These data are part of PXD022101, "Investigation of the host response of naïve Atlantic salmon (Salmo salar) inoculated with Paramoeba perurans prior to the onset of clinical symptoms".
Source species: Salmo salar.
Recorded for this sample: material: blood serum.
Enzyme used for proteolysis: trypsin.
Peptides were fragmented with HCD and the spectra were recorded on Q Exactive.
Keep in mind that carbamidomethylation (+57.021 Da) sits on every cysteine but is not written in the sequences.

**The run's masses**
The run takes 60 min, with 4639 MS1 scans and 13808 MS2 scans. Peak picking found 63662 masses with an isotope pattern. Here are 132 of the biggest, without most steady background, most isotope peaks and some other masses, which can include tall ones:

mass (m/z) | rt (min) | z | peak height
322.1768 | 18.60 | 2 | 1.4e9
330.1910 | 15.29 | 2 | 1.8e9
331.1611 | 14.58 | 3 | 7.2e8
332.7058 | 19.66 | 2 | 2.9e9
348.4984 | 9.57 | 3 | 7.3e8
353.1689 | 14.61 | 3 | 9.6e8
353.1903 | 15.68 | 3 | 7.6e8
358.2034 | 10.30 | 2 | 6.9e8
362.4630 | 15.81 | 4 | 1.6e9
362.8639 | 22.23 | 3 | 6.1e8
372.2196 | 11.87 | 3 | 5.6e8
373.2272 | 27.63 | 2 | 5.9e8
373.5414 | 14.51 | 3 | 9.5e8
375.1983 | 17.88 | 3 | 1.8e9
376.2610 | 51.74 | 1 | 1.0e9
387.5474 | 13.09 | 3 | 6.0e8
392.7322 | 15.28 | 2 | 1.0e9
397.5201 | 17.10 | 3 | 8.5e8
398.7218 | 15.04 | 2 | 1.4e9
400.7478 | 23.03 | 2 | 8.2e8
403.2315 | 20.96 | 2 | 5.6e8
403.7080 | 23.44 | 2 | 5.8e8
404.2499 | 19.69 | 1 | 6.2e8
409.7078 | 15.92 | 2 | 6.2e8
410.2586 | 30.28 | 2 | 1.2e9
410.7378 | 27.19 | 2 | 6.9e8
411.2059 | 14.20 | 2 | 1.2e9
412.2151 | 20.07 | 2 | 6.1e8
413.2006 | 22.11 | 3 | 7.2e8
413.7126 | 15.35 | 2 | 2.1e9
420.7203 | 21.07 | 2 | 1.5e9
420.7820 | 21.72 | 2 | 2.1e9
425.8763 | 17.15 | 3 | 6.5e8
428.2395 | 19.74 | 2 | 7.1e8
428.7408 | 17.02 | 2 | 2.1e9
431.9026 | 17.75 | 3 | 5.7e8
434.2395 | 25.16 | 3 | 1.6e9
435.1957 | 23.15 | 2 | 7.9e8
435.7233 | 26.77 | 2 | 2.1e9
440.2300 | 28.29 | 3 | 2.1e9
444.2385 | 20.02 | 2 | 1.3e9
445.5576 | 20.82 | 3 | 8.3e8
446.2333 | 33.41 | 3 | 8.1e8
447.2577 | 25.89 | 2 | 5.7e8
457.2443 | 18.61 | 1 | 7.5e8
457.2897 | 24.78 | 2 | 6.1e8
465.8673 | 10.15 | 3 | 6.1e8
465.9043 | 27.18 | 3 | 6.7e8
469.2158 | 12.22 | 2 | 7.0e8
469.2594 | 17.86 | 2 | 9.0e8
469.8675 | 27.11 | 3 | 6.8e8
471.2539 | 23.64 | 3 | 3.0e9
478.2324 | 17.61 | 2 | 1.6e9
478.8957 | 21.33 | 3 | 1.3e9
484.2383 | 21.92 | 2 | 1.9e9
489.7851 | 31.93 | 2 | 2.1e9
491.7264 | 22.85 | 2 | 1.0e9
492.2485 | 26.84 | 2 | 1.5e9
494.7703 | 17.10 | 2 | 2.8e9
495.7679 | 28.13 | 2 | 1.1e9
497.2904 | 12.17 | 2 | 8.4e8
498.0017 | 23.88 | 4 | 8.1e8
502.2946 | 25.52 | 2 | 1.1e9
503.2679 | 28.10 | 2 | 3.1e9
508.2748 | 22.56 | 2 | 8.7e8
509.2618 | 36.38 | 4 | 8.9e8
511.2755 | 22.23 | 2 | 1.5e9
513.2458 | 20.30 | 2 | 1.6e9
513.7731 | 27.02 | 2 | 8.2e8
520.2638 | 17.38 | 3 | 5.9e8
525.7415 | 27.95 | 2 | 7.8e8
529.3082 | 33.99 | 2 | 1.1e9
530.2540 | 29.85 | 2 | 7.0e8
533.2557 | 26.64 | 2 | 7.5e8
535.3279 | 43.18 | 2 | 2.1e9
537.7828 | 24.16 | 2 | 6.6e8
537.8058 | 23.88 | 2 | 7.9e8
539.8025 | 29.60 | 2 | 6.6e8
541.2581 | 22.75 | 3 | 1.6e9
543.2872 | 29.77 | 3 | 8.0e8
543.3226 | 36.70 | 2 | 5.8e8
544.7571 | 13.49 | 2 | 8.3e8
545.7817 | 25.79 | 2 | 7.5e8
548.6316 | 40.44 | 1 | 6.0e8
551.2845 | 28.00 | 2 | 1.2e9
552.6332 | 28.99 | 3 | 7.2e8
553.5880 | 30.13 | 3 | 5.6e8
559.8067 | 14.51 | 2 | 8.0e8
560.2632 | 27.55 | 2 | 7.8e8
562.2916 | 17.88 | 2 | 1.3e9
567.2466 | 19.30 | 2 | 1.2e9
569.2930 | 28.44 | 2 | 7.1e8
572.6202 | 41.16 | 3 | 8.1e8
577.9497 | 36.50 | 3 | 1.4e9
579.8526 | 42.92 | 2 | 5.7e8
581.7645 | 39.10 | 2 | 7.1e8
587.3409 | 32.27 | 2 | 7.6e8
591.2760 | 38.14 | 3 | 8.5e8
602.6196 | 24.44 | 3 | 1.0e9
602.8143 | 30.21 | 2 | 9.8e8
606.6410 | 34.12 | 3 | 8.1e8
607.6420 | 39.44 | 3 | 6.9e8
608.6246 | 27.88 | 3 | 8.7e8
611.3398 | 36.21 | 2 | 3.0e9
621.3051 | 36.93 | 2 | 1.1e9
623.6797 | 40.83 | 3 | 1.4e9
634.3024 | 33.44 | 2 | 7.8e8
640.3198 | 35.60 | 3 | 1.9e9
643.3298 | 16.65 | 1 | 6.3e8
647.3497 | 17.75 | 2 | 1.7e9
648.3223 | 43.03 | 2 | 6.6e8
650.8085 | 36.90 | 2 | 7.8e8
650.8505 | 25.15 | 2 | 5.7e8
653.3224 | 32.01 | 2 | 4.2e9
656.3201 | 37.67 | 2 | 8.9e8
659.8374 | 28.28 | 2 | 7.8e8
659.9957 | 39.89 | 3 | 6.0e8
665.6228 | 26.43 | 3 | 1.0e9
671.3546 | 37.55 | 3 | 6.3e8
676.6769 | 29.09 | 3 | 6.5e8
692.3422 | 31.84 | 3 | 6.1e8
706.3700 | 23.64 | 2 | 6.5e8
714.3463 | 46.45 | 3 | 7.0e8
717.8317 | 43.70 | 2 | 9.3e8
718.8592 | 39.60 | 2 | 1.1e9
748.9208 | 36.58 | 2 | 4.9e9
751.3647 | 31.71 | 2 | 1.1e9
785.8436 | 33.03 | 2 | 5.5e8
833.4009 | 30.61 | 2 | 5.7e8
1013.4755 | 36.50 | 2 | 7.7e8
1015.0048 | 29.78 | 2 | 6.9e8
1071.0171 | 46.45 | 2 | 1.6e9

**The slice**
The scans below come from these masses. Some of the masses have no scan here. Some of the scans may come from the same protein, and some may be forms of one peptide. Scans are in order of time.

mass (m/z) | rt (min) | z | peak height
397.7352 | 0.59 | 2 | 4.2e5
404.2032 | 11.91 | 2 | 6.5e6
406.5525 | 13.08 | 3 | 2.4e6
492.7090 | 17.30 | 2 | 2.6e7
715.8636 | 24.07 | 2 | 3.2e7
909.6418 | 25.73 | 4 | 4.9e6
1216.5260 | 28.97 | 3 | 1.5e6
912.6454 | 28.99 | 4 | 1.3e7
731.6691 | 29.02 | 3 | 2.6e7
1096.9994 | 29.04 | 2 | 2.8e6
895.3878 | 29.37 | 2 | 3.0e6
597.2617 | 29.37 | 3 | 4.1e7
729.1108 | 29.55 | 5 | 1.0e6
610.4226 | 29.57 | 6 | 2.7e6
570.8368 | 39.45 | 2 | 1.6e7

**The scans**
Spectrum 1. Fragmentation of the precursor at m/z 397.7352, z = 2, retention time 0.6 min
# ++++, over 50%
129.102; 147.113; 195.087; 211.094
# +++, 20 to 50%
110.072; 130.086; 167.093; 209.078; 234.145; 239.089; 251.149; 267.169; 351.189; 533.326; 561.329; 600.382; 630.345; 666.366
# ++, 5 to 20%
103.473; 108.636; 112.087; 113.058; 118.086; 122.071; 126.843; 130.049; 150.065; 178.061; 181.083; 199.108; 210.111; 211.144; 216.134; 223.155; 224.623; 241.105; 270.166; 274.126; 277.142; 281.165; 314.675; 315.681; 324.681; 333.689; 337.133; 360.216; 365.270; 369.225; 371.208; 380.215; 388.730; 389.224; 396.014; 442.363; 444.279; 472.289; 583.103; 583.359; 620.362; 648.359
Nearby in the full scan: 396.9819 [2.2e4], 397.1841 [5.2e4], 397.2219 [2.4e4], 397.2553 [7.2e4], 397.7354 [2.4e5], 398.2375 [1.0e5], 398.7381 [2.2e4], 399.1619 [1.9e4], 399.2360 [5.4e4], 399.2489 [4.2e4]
Peak identities: y1 = 147.113, y2 = 234.145, y4 = 444.279, y5 = 600.382, y6^2 = 369.225, b2 = 195.087, b3 = 351.189, b4^2 = 224.623, b5 = 561.329, b5^2 = 281.165, b6 = 648.359, b6^2 = 324.681, y1-H2O = 129.102, y1-NH3 = 130.086, y2-H2O = 216.134, y5-NH3 = 583.359, y6-H2O^2 = 360.216, b6-H2O = 630.345, b6-H2O^2 = 315.681, a2 = 167.093, a6 = 620.362, precursor-H2O^2 = 388.730, precursor-NH3^2 = 389.224, internal PL = 211.144, imm(H) = 110.072, imm(R-NH3) = 112.087
Peptide: GHRPLSK
P(correct): 99%
From: a variant or close relative of Fibrinogen beta chain (LOC106578170, A0A1S3NAJ7)

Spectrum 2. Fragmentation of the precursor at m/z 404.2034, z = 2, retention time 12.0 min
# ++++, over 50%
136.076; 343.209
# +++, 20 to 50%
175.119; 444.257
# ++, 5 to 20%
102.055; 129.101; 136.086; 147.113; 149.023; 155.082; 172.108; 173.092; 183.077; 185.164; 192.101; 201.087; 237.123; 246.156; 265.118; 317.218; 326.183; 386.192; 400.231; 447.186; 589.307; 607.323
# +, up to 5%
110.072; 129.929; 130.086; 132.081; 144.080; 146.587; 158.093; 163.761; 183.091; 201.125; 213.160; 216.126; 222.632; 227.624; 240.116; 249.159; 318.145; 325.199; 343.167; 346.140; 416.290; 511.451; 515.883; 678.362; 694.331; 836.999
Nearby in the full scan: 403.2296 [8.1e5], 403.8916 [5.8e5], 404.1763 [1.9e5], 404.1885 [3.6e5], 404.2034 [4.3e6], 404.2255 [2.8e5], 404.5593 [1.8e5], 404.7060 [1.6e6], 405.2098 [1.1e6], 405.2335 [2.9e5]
Peak identities: y1 = 175.119, y2 = 246.156, y3 = 343.209, y4 = 444.257, y4^2 = 222.632, y5 = 607.323, y6 = 678.362, b2 = 201.087, y1-NH3 = 158.093, y3-H2O = 325.199, y3-NH3 = 326.183, y5-H2O = 589.307, b2-H2O = 183.077, b3-H2O = 346.140, b4-H2O = 447.186, a1 = 102.055, a2 = 173.092, internal YT-CO = 237.123, internal YT = 265.118, imm(Y) = 136.076
Peptide: EAYTPAR
P(correct): 99%
From: a variant or close relative of Fibrinogen beta chain (LOC106578170, A0A1S3NAJ7)

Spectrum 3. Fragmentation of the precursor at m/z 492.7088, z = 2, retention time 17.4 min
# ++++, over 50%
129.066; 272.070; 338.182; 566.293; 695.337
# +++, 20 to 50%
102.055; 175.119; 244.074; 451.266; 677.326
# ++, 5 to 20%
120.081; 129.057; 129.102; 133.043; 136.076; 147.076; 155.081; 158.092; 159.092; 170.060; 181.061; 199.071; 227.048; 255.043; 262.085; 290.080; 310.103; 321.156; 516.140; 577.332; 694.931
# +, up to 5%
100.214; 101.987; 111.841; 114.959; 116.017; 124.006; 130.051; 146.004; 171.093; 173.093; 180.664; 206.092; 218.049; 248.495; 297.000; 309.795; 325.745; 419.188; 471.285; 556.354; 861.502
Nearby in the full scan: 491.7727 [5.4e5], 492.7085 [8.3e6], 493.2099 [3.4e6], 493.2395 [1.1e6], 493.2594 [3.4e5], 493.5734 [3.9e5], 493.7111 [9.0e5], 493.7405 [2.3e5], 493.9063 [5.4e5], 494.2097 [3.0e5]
Peak identities: y1 = 175.119, y2 = 338.182, y3 = 451.266, y4 = 566.293, y5 = 695.337, b2 = 290.080, y1-NH3 = 158.092, y2-NH3 = 321.156, y5-H2O = 677.326, b2-H2O = 272.070, b4-H2O = 516.140, a1 = 102.055, a2 = 262.085, imm(C(cam)) = 133.043, imm(Y) = 136.076
Peptide: ECEDIYR
P(correct): 99%
From: a variant or close relative of Fibrinogen beta chain (LOC106578170, A0A1S3NAJ7)

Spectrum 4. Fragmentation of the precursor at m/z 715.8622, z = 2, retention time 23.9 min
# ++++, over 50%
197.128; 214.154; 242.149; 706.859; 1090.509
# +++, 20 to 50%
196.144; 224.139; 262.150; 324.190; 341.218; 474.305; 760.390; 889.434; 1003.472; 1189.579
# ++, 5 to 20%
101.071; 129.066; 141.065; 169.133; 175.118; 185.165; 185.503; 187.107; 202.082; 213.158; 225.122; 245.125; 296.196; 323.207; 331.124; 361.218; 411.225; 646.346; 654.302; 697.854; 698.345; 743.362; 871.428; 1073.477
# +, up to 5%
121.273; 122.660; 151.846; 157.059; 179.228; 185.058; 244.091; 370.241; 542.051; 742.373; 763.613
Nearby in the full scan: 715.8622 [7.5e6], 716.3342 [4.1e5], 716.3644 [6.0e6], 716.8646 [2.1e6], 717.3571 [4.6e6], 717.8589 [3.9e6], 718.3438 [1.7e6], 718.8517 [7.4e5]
Peak identities: y1 = 175.118, y2 = 262.150, y3 = 361.218, y4 = 474.305, y6 = 646.346, y7 = 760.390, y8 = 889.434, y9 = 1003.472, y10 = 1090.509, y11 = 1189.579, b2 = 242.149, b3 = 341.218, y2-NH3 = 245.125, y7-NH3 = 743.362, y8-H2O = 871.428, y10-NH3 = 1073.477, b2-H2O = 224.139, b2-NH3 = 225.122, b3-H2O = 323.207, b3-NH3 = 324.190, b4-NH3 = 411.225, b6-NH3 = 654.302, a1 = 101.071, a2 = 214.154, precursor-H2O^2 = 706.859, internal LV-CO = 185.165, internal VS = 187.107, internal SN = 202.082, internal LV = 213.158, internal NE = 244.091, internal SNE = 331.124
Peptide: QLVSNENGDLVSR
P(correct): 99%
From: a variant or close relative of Fibrinogen beta chain (LOC106578170, A0A1S3NAJ7)

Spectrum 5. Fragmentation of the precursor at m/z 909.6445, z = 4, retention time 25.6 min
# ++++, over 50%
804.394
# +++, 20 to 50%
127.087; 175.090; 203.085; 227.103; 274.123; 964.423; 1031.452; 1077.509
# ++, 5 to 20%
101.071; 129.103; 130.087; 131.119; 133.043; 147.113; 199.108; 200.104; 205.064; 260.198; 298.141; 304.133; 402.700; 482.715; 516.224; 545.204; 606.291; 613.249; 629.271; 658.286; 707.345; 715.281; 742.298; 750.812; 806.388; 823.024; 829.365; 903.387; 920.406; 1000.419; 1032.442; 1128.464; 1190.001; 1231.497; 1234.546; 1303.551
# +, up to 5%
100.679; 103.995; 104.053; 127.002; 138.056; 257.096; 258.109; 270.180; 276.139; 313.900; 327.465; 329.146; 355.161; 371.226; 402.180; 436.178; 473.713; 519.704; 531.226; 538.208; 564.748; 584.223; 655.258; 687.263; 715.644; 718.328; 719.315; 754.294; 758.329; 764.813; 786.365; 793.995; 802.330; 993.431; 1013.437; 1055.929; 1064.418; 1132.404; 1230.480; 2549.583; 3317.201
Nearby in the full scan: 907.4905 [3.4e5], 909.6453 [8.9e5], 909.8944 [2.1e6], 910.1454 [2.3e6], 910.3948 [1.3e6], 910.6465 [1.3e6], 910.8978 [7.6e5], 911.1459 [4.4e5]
Peak identities: y1 = 147.113, y2 = 260.198, y5 = 606.291, y6 = 707.345, y7 = 804.394, y7^2 = 402.700, y8 = 964.423, y8^2 = 482.715, y9 = 1077.509, y22^2 = 1190.001, b2 = 203.085, b3 = 274.123, b4 = 402.180, b5 = 531.226, b8 = 903.387, b9 = 1031.452, b9^2 = 516.224, b10^2 = 564.748, b11^2 = 629.271, b20^2 = 1064.418, b21^2 = 1128.464, b23^2 = 1230.480, y1-H2O = 129.103, y1-NH3 = 130.087, y3-H2O = 371.226, y8-H2O^2 = 473.713, b9-H2O = 1013.437, b20-NH3^2 = 1055.929, a2 = 175.090, internal PT = 199.108, internal AQ = 200.104, internal M[Oxidation]G = 205.064, internal PE = 227.103, internal QE = 258.109, internal GVL = 270.180, internal PEA = 298.141, internal M[Oxidation]GV = 304.133, internal AQE = 329.146, internal EQP = 355.161, internal PTGCE = 545.204, internal PTGCEL = 658.286, imm(Q) = 101.071, imm(M) = 104.053, imm(C(cam)) = 133.043
Peptide: AMAQEKDEQPEAGGCTHASEQM[Oxidation]GVLCPTGCELK
P(correct): 99%
From: Fibrinogen beta chain (LOC106578170, A0A1S3NAJ7)

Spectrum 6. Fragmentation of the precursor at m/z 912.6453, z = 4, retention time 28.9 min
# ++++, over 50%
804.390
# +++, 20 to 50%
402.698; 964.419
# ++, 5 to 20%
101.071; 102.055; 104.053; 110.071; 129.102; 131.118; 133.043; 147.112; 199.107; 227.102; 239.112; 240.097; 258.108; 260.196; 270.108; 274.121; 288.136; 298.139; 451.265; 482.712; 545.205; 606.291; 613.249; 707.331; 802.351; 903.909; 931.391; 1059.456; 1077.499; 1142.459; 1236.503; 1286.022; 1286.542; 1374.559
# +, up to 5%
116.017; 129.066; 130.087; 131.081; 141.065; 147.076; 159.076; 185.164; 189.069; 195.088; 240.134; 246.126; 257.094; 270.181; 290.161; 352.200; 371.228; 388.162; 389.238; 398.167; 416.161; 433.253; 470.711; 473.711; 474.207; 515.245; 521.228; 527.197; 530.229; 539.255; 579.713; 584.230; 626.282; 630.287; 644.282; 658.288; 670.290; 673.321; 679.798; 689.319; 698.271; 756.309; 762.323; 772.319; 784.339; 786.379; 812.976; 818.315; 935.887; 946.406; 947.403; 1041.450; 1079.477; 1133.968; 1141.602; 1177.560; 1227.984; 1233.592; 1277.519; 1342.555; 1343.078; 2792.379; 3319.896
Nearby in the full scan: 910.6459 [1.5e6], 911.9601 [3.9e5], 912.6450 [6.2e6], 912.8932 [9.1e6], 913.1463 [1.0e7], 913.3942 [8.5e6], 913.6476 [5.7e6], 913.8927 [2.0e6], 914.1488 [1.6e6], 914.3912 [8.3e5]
Peak identities: y1 = 147.112, y2 = 260.196, y3 = 389.238, y5 = 606.291, y6 = 707.331, y7 = 804.390, y7^2 = 402.698, y8 = 964.419, y8^2 = 482.712, y9 = 1077.499, y9^2 = 539.255, y11 = 1233.592, b2 = 159.076, b6 = 673.321, b7 = 802.351, b8 = 931.391, b9 = 1059.456, b9^2 = 530.229, b21^2 = 1142.459, b23^2 = 1236.503, b24^2 = 1286.022, y1-H2O = 129.102, y1-NH3 = 130.087, y3-H2O = 371.228, y6-H2O = 689.319, y7-H2O = 786.379, y8-H2O = 946.406, y8-NH3 = 947.403, y8-H2O^2 = 473.711, y8-NH3^2 = 474.207, y24-NH3^2 = 1286.542, b2-H2O = 141.065, b3-H2O = 270.108, b4-H2O = 398.167, b7-H2O = 784.339, b9-H2O = 1041.450, b9-H2O^2 = 521.228, b12-NH3^2 = 670.290, b21-NH3^2 = 1133.968, b23-NH3^2 = 1227.984, b24-NH3^2 = 1277.519, a2 = 131.081, internal AG = 129.066, internal MG = 189.069, internal PT = 199.107, internal PE = 227.102, internal TH = 239.112, internal EQ-H2O = 240.097, internal LC-CO = 246.126, internal EQ = 258.108, internal GVL = 270.181, internal LC = 274.121, internal MGV = 288.136, internal PEA = 298.139, internal CPTG = 416.161, internal EQEK = 515.245, internal PTGCEL = 658.288, imm(Q) = 101.071, imm(E) = 102.055, imm(M) = 104.053, imm(H) = 110.071, imm(C(cam)) = 133.043
Peptide: GTEQEKEEQPEAGGCTHASEQMGVLCPTGCELK
P(correct): 99%
From: a variant or close relative of Fibrinogen beta chain (LOC106578170, A0A1S3NAJ7)

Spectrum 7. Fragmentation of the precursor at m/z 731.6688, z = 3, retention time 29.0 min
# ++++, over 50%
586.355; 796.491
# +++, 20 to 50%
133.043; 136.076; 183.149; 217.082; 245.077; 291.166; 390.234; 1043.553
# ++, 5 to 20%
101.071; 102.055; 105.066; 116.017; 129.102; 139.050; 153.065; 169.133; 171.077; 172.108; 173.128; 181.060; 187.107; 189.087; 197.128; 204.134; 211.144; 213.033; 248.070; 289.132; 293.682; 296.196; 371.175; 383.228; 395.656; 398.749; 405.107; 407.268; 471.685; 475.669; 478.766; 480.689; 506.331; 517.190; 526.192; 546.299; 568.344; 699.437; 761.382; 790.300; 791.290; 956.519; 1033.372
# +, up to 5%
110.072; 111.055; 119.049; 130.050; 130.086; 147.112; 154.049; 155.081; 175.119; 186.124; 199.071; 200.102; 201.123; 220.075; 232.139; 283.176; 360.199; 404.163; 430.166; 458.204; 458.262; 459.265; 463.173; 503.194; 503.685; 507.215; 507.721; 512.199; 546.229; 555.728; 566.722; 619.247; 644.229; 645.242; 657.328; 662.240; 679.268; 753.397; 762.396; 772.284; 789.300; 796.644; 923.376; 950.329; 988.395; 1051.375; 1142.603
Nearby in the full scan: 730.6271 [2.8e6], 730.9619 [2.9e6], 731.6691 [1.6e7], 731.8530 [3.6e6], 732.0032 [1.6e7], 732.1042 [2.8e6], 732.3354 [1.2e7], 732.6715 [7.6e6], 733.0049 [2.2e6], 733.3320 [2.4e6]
Peak identities: y1 = 147.112, y2 = 204.134, y3 = 291.166, y4 = 390.234, y6 = 586.355, y6^2 = 293.682, y7 = 699.437, y8 = 796.491, y8^2 = 398.749, y9 = 956.519, y9^2 = 478.766, y10 = 1043.553, b2 = 245.077, b3 = 405.107, b5 = 662.240, b6 = 790.300, b6^2 = 395.656, b7 = 950.329, b7^2 = 475.669, b8 = 1051.375, b8^2 = 526.192, b10^2 = 619.247, y1-H2O = 129.102, y1-NH3 = 130.086, y2-H2O = 186.124, y2-NH3 = 187.107, y6-H2O = 568.344, b5-H2O = 644.229, b6-H2O = 772.284, b8-H2O = 1033.372, b8-H2O^2 = 517.190, b9-H2O^2 = 566.722, a2 = 217.082, internal PV-CO = 169.133, internal TV-CO = 173.128, internal PI-CO = 183.149, internal PV = 197.128, internal TV = 201.123, internal PI = 211.144, internal SC-CO = 220.075, internal SC = 248.070, internal CK = 289.132, internal PVV = 296.196, internal CPI = 371.175, internal PVVS = 383.228, internal SCPI = 458.204, internal PIPVV = 506.331, internal CKEQ = 546.229, imm(Q) = 101.071, imm(E) = 102.055, imm(C(cam)) = 133.043
Peptide: DECKEQCTVSCPIPVVSGK
P(correct): 99%
From: a variant or close relative of Fibrinogen beta chain (LOC106578170, A0A1S3NAJ7)

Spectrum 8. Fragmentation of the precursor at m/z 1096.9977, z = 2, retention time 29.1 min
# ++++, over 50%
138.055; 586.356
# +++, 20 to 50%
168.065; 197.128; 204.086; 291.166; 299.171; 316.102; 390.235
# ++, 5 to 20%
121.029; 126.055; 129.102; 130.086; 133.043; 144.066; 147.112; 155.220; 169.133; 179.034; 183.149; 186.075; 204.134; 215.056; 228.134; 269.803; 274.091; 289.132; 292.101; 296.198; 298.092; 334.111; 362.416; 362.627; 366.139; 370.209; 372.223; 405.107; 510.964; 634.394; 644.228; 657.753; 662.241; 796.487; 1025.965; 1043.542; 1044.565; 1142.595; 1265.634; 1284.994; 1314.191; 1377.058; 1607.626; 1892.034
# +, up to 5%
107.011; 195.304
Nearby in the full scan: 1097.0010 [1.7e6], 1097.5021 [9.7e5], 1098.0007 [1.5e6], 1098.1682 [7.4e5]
Same neutral mass as scan 7, at another charge and at about the same time. Recurring here: that scan's b5, y1, y2, y3, y4, y6, y8 and y10.
Peak identities: y1 = 147.112, y2 = 204.134, y3 = 291.166, y4 = 390.235, y6 = 586.356, y8 = 796.487, y10 = 1043.542, b3 = 405.107, b5 = 662.241, b13 = 1607.626, y1-H2O = 129.102, y1-NH3 = 130.086, y4-H2O = 372.223, b5-H2O = 644.228, internal PVV = 296.198, imm(C(cam)) = 133.043
Peptide: DECKEQCTVSCPIPVVSGK
P(correct): 99%
From: a variant or close relative of Fibrinogen beta chain (LOC106578170, A0A1S3NAJ7)

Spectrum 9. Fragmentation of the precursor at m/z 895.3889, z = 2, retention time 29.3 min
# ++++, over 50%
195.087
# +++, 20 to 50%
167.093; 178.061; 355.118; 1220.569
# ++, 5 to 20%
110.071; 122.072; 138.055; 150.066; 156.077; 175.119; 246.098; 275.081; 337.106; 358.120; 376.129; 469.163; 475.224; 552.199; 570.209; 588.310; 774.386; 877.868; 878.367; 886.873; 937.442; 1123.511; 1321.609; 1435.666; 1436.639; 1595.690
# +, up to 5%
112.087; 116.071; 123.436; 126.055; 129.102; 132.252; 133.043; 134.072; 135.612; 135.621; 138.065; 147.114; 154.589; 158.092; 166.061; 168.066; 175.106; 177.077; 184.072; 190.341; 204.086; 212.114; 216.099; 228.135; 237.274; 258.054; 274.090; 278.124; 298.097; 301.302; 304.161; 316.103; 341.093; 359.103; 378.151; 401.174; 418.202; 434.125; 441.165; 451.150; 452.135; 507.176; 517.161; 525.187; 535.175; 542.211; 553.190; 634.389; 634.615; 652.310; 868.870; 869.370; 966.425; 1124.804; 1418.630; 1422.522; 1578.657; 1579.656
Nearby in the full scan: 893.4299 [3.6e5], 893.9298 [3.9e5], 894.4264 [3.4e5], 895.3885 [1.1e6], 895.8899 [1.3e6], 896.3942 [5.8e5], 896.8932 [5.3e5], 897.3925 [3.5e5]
Peak identities: y1 = 175.119, y2 = 304.161, y3 = 418.202, y4 = 475.224, y5 = 588.310, y6 = 774.386, y7 = 937.442, y9 = 1123.511, y10 = 1220.569, y11 = 1321.609, y12 = 1435.666, y13 = 1595.690, b2 = 195.087, b3 = 355.118, b4 = 469.163, b5 = 570.209, y1-NH3 = 158.092, y3-NH3 = 401.174, y11-H2O^2 = 652.310, y12-NH3 = 1418.630, y13-NH3 = 1578.657, b2-H2O = 177.077, b3-H2O = 337.106, b4-H2O = 451.150, b4-NH3 = 452.135, b5-H2O = 552.199, a2 = 167.093, a4 = 441.165, a5 = 542.211, precursor-NH3^2 = 886.873, internal NT = 216.099, internal CN = 275.081, internal HC = 298.097, internal CNT-H2O = 358.120, internal CNT = 376.129, imm(H) = 110.071, imm(R-NH3) = 112.087, imm(C(cam)) = 133.043, y13-NH3 iso1 = 1579.656
Peptide: GHCNTPGEYWLGNER
P(correct): 99%
From: a variant or close relative of Fibrinogen beta chain (LOC106578170, A0A1S3NAJ7)

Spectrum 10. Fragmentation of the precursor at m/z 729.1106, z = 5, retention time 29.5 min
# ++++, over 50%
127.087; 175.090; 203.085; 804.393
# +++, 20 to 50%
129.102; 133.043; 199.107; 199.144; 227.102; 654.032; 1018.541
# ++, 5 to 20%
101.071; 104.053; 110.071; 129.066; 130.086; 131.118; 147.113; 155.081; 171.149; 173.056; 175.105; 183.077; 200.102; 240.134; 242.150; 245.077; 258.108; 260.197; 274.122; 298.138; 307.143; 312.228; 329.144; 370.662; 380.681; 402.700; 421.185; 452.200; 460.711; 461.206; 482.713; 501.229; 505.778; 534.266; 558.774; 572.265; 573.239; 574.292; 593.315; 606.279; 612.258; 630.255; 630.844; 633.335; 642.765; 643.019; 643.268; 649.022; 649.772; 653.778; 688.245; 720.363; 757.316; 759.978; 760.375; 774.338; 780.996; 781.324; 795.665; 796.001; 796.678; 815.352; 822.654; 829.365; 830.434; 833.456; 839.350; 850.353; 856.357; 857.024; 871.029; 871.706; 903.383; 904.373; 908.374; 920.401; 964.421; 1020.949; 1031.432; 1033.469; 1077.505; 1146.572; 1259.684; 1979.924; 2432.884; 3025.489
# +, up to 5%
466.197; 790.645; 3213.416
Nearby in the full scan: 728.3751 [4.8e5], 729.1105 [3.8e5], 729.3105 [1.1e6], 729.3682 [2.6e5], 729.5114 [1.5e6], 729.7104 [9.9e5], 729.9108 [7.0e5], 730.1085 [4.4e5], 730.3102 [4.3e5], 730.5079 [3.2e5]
Peak identities: y1 = 147.113, y2 = 260.197, y7 = 804.393, y7^2 = 402.700, y8 = 964.421, y8^2 = 482.713, y9 = 1077.505, y24^3 = 871.029, b2 = 203.085, b3 = 274.122, b7 = 774.338, b8 = 903.383, b8^2 = 452.200, b9 = 1031.432, b21^3 = 759.978, b23^3 = 822.654, y1-H2O = 129.102, y1-NH3 = 130.086, b7-NH3 = 757.316, a2 = 175.090, internal AQE = 329.144, internal QEKD = 501.229, imm(Q) = 101.071, imm(M) = 104.053, imm(H) = 110.071, imm(C(cam)) = 133.043
Peptide: AMAQEKDEQPEAGGCTHASEQMGVLCPTGCELK plus a sodium ion in place of a proton (+21.982 Da), site not determined
P(correct): 40%
Next best: other (confidence 60%)
From: Fibrinogen beta chain (LOC106578170, A0A1S3NAJ7), if the peptide is right

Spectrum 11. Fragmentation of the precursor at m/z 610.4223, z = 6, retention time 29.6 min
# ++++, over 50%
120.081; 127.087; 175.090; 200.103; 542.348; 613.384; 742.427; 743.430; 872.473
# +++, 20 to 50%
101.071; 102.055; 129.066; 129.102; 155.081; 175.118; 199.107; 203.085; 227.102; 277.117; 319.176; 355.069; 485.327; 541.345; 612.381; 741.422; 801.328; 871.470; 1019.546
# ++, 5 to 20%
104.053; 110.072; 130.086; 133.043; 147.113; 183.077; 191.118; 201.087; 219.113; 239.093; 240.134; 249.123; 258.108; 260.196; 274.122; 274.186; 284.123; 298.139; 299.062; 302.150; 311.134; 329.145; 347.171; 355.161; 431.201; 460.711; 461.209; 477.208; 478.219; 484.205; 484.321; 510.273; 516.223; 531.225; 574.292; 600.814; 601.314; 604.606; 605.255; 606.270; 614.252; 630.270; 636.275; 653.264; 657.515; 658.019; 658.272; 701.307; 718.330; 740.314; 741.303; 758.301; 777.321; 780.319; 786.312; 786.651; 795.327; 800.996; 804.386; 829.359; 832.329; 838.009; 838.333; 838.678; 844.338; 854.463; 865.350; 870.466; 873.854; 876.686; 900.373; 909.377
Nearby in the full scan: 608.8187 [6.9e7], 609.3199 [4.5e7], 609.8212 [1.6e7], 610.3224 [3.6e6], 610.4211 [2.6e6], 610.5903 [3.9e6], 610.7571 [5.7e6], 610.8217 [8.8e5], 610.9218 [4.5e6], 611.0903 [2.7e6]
Peak identities: y1 = 147.113, y2 = 260.196, y11^2 = 636.275, y15^2 = 873.854, y16^2 = 909.377, y20^3 = 758.301, y21^3 = 777.321, y22^3 = 800.996, b2 = 203.085, b3 = 274.122, b5 = 531.225, b9^2 = 516.223, b17^3 = 614.252, y1-H2O = 129.102, y1-NH3 = 130.086, y15-NH3^2 = 865.350, y16-H2O^2 = 900.373, a2 = 175.090, imm(Q) = 101.071, imm(E) = 102.055, imm(M) = 104.053, imm(H) = 110.072, imm(C(cam)) = 133.043, y22^3 iso1 = 801.328
Peptide: AMAQEKDEQPEAGGCTHASEQMGVLCPTGCELK with a calcium ion in place of two protons (+37.947 Da); the site is not settled
P(correct): 40%
Next best: other (confidence 60%)
From: Fibrinogen beta chain (LOC106578170, A0A1S3NAJ7), if the peptide is right

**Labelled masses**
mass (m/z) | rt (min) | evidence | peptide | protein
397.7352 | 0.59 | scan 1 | GHRPLSK | a variant or close relative of Fibrinogen beta chain (A0A1S3NAJ7)
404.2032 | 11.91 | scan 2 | EAYTPAR | a variant or close relative of Fibrinogen beta chain (A0A1S3NAJ7)
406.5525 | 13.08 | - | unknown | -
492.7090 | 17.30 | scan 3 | ECEDIYR | a variant or close relative of Fibrinogen beta chain (A0A1S3NAJ7)
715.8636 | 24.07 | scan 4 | QLVSNENGDLVSR | a variant or close relative of Fibrinogen beta chain (A0A1S3NAJ7)
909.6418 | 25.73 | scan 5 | AMAQEKDEQPEAGGCTHASEQM[Oxidation]GVLCPTGCELK | Fibrinogen beta chain (A0A1S3NAJ7)
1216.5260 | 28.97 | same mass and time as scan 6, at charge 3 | GTEQEKEEQPEAGGCTHASEQMGVLCPTGCELK | a variant or close relative of Fibrinogen beta chain (A0A1S3NAJ7)
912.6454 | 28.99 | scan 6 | GTEQEKEEQPEAGGCTHASEQMGVLCPTGCELK | a variant or close relative of Fibrinogen beta chain (A0A1S3NAJ7)
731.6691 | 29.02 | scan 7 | DECKEQCTVSCPIPVVSGK | a variant or close relative of Fibrinogen beta chain (A0A1S3NAJ7)
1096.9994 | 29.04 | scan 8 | DECKEQCTVSCPIPVVSGK | a variant or close relative of Fibrinogen beta chain (A0A1S3NAJ7)
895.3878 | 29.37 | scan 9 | GHCNTPGEYWLGNER | a variant or close relative of Fibrinogen beta chain (A0A1S3NAJ7)
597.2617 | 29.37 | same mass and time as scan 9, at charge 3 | GHCNTPGEYWLGNER | a variant or close relative of Fibrinogen beta chain (A0A1S3NAJ7)
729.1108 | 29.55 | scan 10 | AMAQEKDEQPEAGGCTHASEQMGVLCPTGCELK + a sodium ion in place of a proton (+21.982 Da) (site open) (only a guess) | Fibrinogen beta chain (A0A1S3NAJ7), if the peptide is right
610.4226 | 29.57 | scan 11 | AMAQEKDEQPEAGGCTHASEQMGVLCPTGCELK plus a calcium ion in place of two protons (+37.947 Da), site not determined (only a guess) | Fibrinogen beta chain (A0A1S3NAJ7), if the peptide is right
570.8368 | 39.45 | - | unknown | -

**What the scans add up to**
- Scans 1, 2, 3, 4, 5, 6, 7, 8 and 9: 8 peptides of Fibrinogen beta chain (LOC106578170, A0A1S3NAJ7) or of its close relatives. Scans 10 and 11 may belong here too.